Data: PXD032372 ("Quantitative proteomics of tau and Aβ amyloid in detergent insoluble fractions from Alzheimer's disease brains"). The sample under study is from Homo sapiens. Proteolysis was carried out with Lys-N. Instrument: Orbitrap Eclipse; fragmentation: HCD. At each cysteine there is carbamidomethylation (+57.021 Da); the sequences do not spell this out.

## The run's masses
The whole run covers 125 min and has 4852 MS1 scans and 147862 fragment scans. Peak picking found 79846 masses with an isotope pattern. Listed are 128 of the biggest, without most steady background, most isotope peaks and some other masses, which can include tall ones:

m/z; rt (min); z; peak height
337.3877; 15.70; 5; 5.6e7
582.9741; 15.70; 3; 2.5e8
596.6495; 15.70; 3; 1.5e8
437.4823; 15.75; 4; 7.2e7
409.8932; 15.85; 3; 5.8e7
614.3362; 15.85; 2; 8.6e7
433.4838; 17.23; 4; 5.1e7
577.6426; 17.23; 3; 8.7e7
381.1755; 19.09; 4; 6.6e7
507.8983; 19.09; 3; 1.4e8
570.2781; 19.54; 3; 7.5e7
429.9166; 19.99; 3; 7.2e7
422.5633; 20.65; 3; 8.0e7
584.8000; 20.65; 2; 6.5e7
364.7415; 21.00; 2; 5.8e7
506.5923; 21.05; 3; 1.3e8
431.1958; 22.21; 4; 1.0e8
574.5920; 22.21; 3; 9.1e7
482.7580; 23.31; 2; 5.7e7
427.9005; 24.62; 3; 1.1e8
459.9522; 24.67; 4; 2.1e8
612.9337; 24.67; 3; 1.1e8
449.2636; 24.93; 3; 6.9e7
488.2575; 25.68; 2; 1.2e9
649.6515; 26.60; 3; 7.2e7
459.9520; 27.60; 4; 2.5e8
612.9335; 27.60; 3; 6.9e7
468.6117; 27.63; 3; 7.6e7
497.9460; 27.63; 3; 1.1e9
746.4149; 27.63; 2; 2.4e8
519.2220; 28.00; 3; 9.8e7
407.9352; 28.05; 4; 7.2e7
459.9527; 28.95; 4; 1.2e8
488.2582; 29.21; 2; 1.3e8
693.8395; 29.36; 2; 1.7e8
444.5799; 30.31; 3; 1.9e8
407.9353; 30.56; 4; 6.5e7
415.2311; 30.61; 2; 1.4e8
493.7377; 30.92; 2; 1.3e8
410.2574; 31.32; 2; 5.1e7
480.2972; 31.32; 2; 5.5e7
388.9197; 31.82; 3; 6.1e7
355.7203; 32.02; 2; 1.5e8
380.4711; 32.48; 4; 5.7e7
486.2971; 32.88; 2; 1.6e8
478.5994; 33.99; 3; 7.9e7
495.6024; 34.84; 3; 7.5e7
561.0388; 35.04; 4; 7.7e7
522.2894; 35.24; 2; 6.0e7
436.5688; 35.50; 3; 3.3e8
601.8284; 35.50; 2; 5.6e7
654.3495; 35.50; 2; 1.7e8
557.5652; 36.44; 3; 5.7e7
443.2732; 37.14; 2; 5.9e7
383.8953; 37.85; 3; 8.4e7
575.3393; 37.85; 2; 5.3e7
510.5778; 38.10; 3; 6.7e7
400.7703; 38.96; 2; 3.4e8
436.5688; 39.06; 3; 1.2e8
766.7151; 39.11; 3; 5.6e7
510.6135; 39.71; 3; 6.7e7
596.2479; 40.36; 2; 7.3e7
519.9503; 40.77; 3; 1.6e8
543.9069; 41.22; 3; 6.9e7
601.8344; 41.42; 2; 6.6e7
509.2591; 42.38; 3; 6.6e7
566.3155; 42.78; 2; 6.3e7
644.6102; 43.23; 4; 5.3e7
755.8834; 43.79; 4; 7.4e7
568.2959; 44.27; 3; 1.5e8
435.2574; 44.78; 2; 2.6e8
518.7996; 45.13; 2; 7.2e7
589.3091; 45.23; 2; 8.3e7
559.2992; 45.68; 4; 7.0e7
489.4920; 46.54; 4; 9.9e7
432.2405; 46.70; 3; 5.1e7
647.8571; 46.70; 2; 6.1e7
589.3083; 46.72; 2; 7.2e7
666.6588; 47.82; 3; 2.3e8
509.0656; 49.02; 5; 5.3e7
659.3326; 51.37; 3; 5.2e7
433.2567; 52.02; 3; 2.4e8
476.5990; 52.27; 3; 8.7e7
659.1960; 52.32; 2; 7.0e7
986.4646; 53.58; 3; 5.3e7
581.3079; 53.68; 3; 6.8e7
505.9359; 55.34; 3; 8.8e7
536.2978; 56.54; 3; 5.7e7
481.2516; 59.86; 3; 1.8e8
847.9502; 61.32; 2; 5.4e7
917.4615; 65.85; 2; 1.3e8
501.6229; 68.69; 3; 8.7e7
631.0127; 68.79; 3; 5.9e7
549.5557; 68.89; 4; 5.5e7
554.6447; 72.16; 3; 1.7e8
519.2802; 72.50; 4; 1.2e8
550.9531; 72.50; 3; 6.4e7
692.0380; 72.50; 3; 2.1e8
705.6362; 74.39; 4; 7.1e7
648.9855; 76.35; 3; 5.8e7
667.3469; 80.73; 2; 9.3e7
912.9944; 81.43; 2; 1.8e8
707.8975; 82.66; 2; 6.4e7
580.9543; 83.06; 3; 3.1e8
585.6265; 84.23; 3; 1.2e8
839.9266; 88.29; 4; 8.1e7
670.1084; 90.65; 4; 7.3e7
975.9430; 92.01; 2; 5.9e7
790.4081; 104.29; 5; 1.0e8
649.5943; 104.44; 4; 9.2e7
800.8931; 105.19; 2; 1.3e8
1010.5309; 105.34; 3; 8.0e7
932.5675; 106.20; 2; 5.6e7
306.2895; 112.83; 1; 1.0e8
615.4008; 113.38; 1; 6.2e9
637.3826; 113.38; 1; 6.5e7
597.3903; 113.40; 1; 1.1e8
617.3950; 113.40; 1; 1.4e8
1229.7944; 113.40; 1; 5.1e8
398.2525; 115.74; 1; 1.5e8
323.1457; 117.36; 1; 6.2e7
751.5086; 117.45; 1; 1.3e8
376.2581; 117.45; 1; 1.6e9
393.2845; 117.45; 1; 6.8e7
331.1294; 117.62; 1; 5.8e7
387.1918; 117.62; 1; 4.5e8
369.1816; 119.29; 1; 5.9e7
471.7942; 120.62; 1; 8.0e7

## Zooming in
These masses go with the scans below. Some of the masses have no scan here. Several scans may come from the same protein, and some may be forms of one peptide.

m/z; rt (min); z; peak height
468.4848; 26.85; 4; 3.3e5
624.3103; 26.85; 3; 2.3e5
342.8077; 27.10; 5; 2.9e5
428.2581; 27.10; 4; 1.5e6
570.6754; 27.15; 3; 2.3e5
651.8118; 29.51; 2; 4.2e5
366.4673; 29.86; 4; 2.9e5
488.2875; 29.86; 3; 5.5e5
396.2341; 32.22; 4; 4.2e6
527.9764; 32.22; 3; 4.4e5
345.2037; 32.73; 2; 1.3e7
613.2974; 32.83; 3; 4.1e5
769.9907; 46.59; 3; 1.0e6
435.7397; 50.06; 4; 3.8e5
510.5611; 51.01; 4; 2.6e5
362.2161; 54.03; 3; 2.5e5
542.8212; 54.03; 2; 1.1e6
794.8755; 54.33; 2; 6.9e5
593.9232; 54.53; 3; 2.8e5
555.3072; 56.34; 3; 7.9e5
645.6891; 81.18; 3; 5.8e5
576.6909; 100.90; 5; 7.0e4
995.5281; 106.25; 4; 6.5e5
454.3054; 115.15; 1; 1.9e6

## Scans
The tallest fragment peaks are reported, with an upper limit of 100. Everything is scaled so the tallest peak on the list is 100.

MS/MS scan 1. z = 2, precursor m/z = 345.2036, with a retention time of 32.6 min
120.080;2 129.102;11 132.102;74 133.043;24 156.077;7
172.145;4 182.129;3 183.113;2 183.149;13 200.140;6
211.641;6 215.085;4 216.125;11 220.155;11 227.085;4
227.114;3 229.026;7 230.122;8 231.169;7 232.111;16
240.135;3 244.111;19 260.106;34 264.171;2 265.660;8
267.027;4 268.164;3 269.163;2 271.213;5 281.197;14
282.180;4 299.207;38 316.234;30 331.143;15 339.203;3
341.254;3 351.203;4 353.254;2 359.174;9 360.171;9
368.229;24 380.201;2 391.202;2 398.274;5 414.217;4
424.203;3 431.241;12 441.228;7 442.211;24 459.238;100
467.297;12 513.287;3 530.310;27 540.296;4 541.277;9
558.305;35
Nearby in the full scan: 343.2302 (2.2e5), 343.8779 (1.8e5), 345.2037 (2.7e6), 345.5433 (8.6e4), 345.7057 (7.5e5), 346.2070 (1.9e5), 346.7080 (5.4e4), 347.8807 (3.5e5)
ID: KAVAGML
Est. probability: 25%
Other candidates: KAGVMAL (10%); other (65%)
The fragments do not clearly separate these candidates.
Fragments explained for the leading candidate: 132.102 [y1+], 391.202 [y4+], 200.140 [b2+], 299.207 [b3+], 558.305 [b6+], 182.129 [b2-H2O+], 183.113 [b2-NH3+], 281.197 [b3-H2O+], 282.180 [b3-NH3+], 540.296 [b6-H2O+], 541.277 [b6-NH3+], 172.145 [a2+], 271.213 [a3+], 530.310 [a6+], 260.106 [int(AGM)], 359.174 [int(VAGM)]

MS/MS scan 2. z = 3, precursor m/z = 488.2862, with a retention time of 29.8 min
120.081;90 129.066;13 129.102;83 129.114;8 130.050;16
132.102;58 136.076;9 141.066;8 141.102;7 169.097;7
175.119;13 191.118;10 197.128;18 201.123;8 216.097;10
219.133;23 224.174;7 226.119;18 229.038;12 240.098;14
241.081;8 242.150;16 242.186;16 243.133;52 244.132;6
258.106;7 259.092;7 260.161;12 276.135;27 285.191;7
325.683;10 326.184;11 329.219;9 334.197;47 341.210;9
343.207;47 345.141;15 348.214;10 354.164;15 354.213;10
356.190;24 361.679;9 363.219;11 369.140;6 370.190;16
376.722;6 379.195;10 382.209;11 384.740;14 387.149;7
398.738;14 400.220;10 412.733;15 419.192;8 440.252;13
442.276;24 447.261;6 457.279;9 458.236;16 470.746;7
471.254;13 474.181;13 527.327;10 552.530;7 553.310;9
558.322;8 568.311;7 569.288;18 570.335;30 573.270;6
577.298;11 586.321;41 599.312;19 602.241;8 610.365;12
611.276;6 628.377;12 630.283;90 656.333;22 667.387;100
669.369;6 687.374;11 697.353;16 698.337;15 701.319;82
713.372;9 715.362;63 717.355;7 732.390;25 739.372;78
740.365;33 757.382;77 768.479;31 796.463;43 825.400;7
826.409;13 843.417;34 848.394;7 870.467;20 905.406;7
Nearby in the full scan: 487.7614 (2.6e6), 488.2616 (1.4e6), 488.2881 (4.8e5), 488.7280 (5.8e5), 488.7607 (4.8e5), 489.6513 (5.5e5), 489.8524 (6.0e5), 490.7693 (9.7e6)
ID: KRLETPAPQVPAR
Est. probability: 99%
Peaks accounted for: 175.119 [y1+], 343.207 [y3+], 442.276 [y4+], 570.335 [y5+], 667.387 [y6+], 334.197 [y6++], 527.327 [b4+], 628.377 [b5+], 363.219 [b6++], 796.463 [b7+], 398.738 [b7++], 447.261 [b8++], 326.184 [y3-NH3+], 553.310 [y5-NH3+], 325.683 [y6-NH3++], 610.365 [b5-H2O+], 354.213 [b6-H2O++], 129.114 [immonium R]

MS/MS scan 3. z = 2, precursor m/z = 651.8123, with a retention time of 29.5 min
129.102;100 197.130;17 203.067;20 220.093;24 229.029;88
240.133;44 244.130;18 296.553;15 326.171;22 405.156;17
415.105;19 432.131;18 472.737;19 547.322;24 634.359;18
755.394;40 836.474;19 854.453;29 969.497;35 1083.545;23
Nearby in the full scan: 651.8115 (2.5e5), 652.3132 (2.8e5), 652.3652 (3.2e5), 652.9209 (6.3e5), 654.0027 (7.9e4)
ID: KEPVETAVDNNS
Est. probability: 90%
Peaks accounted for: 220.093 [y2+], 755.394 [b7+], 854.453 [b8+], 969.497 [b9+], 1083.545 [b10+], 203.067 [y2-NH3+], 432.131 [y4-NH3+], 240.133 [b2-H2O+], 326.171 [int(EPV)]

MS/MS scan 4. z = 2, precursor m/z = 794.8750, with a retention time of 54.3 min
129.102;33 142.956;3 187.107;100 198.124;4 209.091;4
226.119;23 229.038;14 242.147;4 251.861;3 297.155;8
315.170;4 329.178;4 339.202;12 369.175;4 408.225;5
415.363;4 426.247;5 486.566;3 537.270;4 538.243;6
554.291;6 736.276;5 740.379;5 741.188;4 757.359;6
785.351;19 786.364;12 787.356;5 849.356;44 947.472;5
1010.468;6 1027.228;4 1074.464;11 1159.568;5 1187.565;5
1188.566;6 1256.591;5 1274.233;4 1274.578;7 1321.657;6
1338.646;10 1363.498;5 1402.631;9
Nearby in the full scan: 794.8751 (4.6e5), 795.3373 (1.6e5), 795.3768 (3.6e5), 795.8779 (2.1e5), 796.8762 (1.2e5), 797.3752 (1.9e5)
ID: KM[+15.9949]ADCGGLPQISQPA
Est. probability: 90%
Peaks accounted for: 187.107 [y2+], 315.170 [y3+], 740.379 [y7+], 736.276 [b7+], 849.356 [b8+], 1074.464 [b10+], 1187.565 [b11+], 1274.578 [b12+], 1402.631 [b13+], 297.155 [y3-H2O+], 1010.468 [b10-CH4SO+], 1256.591 [b12-H2O+], 1338.646 [b13-CH4SO+], 786.364 [precursor-NH3++], 198.124 [int(PQ-CO)], 226.119 [int(PQ)], 242.147 [int(QI)], 329.178 [int(QIS)], 339.202 [int(LPQ)], 554.291 [int(PQISQ)], 1188.566 [b11+ M+1]

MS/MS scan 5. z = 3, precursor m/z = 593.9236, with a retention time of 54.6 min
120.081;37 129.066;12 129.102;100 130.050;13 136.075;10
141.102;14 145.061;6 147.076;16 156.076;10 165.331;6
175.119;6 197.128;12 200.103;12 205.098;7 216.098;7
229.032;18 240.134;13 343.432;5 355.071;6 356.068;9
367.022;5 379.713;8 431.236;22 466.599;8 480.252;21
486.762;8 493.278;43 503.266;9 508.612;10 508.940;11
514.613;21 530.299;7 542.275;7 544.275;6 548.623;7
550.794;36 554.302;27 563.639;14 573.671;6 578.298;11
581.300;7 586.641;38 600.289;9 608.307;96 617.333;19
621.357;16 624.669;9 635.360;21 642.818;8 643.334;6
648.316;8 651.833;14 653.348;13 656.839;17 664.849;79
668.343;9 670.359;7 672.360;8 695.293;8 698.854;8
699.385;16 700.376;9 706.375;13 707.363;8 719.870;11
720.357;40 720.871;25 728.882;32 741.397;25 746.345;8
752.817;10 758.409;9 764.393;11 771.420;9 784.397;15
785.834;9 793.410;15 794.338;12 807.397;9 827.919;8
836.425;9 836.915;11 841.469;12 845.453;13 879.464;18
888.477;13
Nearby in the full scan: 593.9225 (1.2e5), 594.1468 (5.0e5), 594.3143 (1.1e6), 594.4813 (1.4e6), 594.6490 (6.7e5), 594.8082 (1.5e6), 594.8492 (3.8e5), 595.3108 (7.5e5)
ID: no peptide assigned

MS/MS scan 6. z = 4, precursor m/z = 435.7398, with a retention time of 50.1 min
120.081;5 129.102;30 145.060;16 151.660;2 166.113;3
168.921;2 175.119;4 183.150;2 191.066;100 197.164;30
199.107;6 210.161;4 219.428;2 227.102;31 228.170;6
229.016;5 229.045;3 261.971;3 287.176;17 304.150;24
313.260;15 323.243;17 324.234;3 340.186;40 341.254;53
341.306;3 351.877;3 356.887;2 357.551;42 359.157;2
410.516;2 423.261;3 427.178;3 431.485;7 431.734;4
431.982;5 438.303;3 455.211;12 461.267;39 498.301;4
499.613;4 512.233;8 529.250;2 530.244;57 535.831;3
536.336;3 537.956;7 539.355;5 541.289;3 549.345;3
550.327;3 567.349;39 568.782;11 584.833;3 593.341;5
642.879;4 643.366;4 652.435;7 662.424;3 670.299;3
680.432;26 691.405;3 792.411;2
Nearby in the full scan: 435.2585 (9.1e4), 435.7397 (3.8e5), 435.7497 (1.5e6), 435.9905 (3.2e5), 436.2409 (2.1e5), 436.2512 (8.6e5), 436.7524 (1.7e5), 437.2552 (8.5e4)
ID: KDDPVDLRLDIERR
Est. probability: 99%
Peaks accounted for: 175.119 [y1+], 166.113 [y2++], 287.176 [y4++], 535.831 [y8++], 357.551 [y8+++], 593.341 [y9++], 642.879 [y10++], 691.405 [y11++], 461.267 [y11+++], 499.613 [y12+++], 537.956 [y13+++], 359.157 [b3+], 670.299 [b6+], 584.833 [y9-NH3++], 227.102 [b2-NH3+], 431.485 [precursor-NH3++++], 498.301 [int(DLRL)], 431.734 [precursor-NH3++++ M+1], 431.982 [precursor-NH3++++ M+2], 536.336 [y8++ M+1]

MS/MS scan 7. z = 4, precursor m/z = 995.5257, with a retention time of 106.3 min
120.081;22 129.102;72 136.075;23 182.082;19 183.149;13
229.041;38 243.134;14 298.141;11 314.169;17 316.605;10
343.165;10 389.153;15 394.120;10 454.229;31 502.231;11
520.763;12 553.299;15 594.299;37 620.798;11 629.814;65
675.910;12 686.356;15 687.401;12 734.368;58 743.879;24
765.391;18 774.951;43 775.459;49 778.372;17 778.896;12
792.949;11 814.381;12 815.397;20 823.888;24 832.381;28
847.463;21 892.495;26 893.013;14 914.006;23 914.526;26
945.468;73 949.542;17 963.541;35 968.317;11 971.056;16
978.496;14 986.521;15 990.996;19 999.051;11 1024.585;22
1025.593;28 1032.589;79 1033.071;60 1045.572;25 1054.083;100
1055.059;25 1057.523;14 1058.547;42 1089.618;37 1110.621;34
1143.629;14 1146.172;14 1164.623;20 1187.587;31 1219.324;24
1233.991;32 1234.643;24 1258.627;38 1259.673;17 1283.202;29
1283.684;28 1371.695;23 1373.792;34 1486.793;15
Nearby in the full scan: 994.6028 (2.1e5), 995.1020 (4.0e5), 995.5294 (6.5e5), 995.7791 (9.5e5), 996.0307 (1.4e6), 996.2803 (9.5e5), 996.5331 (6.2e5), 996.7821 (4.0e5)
ID: no confident match

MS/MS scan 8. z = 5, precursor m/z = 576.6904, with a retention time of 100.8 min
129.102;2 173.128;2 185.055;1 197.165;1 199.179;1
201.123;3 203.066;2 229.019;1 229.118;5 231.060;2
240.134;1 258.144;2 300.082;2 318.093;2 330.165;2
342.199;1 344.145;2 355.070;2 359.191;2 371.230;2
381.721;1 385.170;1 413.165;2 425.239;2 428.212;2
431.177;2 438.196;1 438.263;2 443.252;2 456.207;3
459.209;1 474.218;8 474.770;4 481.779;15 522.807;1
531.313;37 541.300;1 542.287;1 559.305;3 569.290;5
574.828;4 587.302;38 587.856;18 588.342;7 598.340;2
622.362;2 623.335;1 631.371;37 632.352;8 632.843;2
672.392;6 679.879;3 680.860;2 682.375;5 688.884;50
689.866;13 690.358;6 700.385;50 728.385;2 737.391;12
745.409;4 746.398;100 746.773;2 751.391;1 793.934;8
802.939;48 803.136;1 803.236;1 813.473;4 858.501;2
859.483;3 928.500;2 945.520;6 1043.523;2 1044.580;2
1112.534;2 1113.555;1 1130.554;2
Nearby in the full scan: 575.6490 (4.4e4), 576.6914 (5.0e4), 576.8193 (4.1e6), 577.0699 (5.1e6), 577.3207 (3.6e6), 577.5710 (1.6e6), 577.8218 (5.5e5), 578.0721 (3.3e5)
ID: MAPKGSSKQQSEEDLLLQDFSRNLSA
Est. probability: 60%
Other candidates: VPHPQHPGDFGNFAVRDGSLWRYRA (10%); other (30%)
The fragments do not clearly separate these candidates.
Fragments explained for the leading candidate: 688.884 [y12++], 746.398 [y13++], 330.165 [b7++], 623.335 [y11-H2O++], 679.879 [y12-H2O++], 737.391 [y13-H2O++]

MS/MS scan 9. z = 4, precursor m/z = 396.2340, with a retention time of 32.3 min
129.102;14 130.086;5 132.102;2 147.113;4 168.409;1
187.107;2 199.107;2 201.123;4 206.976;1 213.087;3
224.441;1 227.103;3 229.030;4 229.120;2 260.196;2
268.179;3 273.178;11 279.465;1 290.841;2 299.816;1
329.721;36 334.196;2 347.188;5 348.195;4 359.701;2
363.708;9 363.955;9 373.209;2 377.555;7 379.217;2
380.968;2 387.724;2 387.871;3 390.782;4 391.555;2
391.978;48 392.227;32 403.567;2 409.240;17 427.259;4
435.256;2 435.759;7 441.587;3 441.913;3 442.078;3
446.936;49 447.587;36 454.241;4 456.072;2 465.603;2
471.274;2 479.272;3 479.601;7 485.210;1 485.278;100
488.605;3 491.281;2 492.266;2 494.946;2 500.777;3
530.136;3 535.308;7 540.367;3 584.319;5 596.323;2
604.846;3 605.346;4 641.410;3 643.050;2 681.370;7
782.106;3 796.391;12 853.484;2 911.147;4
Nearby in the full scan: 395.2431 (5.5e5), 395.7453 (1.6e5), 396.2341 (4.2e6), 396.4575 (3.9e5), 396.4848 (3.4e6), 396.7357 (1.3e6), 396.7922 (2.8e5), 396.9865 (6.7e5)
ID: KDLRAQPDTLRRL
Est. probability: 99%
Peaks accounted for: 132.102 [y1+], 329.721 [y5++], 435.759 [y7++], 290.841 [y7+++], 535.308 [y9++], 409.240 [y10+++], 446.936 [y11+++], 485.278 [y12+++], 641.410 [y5-NH3+], 853.484 [y7-NH3+], 491.281 [y8-NH3++], 604.846 [y10-NH3++], 227.103 [b2-NH3+], 348.195 [b6-NH3++], 391.978 [precursor-NH3++++], 213.087 [int(PD)], 392.227 [precursor-NH3++++ M+1], 605.346 [y10-NH3++ M+1]

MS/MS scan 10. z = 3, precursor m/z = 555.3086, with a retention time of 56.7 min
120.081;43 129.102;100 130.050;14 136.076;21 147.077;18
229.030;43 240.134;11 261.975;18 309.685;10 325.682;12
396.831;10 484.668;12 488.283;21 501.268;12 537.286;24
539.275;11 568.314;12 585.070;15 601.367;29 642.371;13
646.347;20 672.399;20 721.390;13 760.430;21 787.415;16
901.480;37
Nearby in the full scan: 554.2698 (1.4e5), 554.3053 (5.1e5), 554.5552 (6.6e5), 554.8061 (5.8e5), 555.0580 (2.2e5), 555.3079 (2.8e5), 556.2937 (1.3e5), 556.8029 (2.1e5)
ID: KEAAHLLNDALAIRE
Est. probability: 90%
Peaks accounted for: 488.283 [y4+], 601.367 [y5+], 672.399 [y6+], 901.480 [y8+], 537.286 [b5+], 325.682 [b6++], 130.050 [y1-H2O+], 240.134 [b2-H2O+]

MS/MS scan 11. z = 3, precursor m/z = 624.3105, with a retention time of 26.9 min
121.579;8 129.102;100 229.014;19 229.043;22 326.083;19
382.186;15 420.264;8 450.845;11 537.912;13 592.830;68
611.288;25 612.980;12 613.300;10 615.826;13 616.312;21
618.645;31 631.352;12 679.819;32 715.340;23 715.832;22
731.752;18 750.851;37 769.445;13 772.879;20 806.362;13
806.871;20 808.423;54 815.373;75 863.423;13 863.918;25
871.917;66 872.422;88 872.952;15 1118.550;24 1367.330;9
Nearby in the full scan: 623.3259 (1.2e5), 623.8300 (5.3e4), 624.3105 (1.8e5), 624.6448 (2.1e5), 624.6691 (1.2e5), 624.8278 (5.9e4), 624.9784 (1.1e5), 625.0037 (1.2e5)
ID: KLEAAHTLEDCASRNR
Est. probability: 90%
Peaks accounted for: 382.186 [y6++], 611.288 [y10++], 679.819 [y11++], 715.340 [y12++], 750.851 [y13++], 815.373 [y14++], 871.917 [y15++], 806.362 [y14-H2O++], 806.871 [y14-NH3++], 618.645 [precursor-NH3+++], 872.422 [y15++ M+1]

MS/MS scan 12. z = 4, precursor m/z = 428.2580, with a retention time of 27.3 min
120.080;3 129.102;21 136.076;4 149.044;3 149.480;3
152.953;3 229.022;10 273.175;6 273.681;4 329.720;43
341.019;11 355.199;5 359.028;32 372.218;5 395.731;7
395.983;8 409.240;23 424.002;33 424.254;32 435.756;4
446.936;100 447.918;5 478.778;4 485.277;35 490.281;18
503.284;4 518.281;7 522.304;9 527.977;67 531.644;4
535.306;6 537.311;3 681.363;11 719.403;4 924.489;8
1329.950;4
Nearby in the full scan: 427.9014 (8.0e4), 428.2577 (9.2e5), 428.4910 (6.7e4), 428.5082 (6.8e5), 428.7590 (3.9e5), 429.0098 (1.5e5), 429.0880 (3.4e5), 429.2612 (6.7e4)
Compared with scan 9, this peptide measures about 128.10 Da heavier. Recurring here: scan 9's y5++, y7++, y9++, y10+++, y11+++ and y12+++.
ID: KKDLRAQPDTLRRL
Est. probability: 98%
Peaks accounted for: 329.720 [y5++], 435.756 [y7++], 535.306 [y9++], 409.240 [y10+++], 446.936 [y11+++], 485.277 [y12+++], 527.977 [y13+++], 129.102 [b2++], 372.218 [b3+], 355.199 [b3-NH3+], 518.281 [b9-NH3++], 424.002 [precursor-NH3++++], 424.254 [precursor-NH3++++ M+1]

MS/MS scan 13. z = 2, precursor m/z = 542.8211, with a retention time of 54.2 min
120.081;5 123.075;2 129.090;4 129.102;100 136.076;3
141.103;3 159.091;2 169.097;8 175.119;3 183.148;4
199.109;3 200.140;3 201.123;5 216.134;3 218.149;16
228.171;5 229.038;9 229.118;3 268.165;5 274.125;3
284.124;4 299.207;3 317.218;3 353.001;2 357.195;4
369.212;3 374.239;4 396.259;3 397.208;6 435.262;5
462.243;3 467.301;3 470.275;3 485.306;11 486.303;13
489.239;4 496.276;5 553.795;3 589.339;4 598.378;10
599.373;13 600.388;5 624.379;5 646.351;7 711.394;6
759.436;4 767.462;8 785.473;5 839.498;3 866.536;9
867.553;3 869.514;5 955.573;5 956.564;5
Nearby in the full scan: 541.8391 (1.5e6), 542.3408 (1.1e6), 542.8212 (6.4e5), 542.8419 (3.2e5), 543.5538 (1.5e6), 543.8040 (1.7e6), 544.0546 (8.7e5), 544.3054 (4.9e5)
ID: KSPADIVKNL
Est. probability: 90%
Peaks accounted for: 374.239 [y3+], 869.514 [y8+], 435.262 [y8++], 216.134 [b2+], 711.394 [b7+], 839.498 [b8+], 229.118 [y2-NH3+], 199.109 [b2-NH3+]

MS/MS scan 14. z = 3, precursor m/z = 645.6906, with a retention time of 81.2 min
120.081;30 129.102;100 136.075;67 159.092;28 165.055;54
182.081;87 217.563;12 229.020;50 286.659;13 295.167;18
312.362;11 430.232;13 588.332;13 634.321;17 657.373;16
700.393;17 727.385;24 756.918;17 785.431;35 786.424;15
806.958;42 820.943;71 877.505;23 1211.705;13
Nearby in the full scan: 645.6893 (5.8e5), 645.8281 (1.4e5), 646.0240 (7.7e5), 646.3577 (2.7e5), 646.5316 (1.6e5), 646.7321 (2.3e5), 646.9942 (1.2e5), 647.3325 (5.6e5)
ID: KVDSPTVNTTLRSLGALY
Est. probability: 90%
Peaks accounted for: 182.081 [y1+], 295.167 [y2+], 430.232 [b4+], 727.385 [b7+], 700.393 [b13++], 756.918 [b14++], 785.431 [b15++], 820.943 [b16++], 877.505 [b17++], 136.075 [immonium Y]

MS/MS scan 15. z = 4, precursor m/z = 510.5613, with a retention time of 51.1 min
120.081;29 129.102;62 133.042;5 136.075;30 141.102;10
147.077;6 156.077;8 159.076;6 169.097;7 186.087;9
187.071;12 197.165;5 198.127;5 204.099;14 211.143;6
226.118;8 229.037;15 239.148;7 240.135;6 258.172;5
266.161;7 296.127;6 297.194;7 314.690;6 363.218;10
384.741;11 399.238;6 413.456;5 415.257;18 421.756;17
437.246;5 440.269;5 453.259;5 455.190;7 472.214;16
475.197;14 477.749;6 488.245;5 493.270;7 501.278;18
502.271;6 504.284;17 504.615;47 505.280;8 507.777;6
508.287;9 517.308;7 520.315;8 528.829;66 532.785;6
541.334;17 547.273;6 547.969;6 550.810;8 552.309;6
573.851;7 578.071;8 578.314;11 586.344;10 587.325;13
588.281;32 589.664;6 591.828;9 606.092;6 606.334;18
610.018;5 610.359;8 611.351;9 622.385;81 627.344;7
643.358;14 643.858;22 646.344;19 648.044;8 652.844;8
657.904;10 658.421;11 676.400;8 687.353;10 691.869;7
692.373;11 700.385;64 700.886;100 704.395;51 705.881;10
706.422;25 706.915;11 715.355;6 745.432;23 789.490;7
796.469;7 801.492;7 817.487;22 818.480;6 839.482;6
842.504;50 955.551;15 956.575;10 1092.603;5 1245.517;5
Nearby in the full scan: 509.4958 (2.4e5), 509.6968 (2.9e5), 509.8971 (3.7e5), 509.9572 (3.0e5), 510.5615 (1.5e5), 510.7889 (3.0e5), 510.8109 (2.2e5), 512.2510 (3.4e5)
Compared with scan 2, the neutral mass is about 576.38 Da heavier. Shared peaks include that scan's b6++ and b7+. Shifted by that mass, divided by the ion's charge: scan 2's y6++ to 622.385 (y11++ here).
ID: KRLETPAPQVPARRLLPP
Est. probability: 60%
Other candidates: other (40%)
Peaks accounted for: 573.851 [y10++], 622.385 [y11++], 415.257 [y11+++], 657.904 [y12++], 706.422 [y13++], 314.690 [b5++], 363.218 [b6++], 796.469 [b7+], 266.161 [b7+++], 610.359 [b5-H2O+], 611.351 [b5-NH3+], 552.309 [b10-NH3++]

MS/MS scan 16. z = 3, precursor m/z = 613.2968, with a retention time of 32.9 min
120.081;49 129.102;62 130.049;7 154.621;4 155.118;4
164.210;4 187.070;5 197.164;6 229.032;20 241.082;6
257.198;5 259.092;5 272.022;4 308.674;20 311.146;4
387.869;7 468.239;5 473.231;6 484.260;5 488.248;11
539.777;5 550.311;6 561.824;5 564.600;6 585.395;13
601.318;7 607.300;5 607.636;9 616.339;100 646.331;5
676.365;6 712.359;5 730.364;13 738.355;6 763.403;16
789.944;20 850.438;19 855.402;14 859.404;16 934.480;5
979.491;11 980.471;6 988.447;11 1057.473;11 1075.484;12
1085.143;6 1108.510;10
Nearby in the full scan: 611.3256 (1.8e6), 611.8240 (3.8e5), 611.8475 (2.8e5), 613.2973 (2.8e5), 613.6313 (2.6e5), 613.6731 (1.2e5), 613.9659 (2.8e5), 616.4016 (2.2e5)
ID: KTEELEEESFPERSK
Est. probability: 99%
Peaks accounted for: 616.339 [y5+], 308.674 [y5++], 763.403 [y6+], 850.438 [y7+], 979.491 [y8+], 1108.510 [y9+], 855.402 [y14++], 601.318 [b5+], 730.364 [b6+], 859.404 [b7+], 988.447 [b8+], 1075.484 [b9+], 129.102 [y1-H2O+], 712.359 [b6-H2O+], 1057.473 [b9-H2O+], 607.300 [precursor-H2O+++], 241.082 [int(EE-H2O)], 259.092 [int(EE)], 120.081 [immonium F], 607.636 [precursor-H2O+++ M+1]

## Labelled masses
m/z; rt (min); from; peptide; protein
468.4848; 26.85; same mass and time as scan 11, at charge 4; KLEAAHTLEDCASRNR; KLC2
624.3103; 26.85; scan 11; KLEAAHTLEDCASRNR; KLC2
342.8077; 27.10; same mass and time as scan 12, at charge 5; KKDLRAQPDTLRRL; RHOG
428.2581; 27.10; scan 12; KKDLRAQPDTLRRL; RHOG
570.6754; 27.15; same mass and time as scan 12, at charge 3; KKDLRAQPDTLRRL; RHOG
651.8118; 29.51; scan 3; KEPVETAVDNNS; CIAPIN1
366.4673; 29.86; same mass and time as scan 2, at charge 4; KRLETPAPQVPAR; PCSK1N
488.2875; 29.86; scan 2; KRLETPAPQVPAR; PCSK1N
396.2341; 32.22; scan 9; KDLRAQPDTLRRL; RHOG
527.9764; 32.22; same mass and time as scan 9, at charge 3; KDLRAQPDTLRRL; RHOG
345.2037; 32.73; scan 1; KAVAGML (only a guess); -
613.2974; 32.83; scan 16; KTEELEEESFPERSK; THRAP3
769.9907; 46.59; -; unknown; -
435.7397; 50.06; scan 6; KDDPVDLRLDIERR; THRAP3
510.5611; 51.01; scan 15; KRLETPAPQVPARRLLPP (uncertain); PCSK1N, if the peptide is right
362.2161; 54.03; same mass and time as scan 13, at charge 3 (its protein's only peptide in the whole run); KSPADIVKNL; CAB39 (rests on one peptide)
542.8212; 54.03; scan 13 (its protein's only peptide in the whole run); KSPADIVKNL; CAB39 (rests on one peptide)
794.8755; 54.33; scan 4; KM[+15.9949]ADCGGLPQISQPA; NDRG1
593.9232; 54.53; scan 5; unknown; -
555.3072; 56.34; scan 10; KEAAHLLNDALAIRE; KLC2
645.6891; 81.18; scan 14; KVDSPTVNTTLRSLGALY; KLC2
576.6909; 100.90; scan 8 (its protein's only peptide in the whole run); MAPKGSSKQQSEEDLLLQDFSRNLSA (uncertain); SSR3, if the peptide is right (rests on one peptide)
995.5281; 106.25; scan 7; unknown; -
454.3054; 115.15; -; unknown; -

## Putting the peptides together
- Scans 6 and 16: 2 peptides of Thyroid hormone receptor-associated protein 3 (THRAP3, Q9Y2W1). These scans cover residues 486-500 and 711-724 of its 955 residues.
- Scans 9 and 12: 2 peptides of Rho-related GTP-binding protein RhoG (RHOG, P84095). These scans cover residues 116-129 of its 191 residues.
- Scans 10, 11 and 14: 3 peptides of Kinesin light chain 2 (KLC2, Q9H0B6). These scans cover residues 257-271, 442-459 and 464-479 of its 622 residues.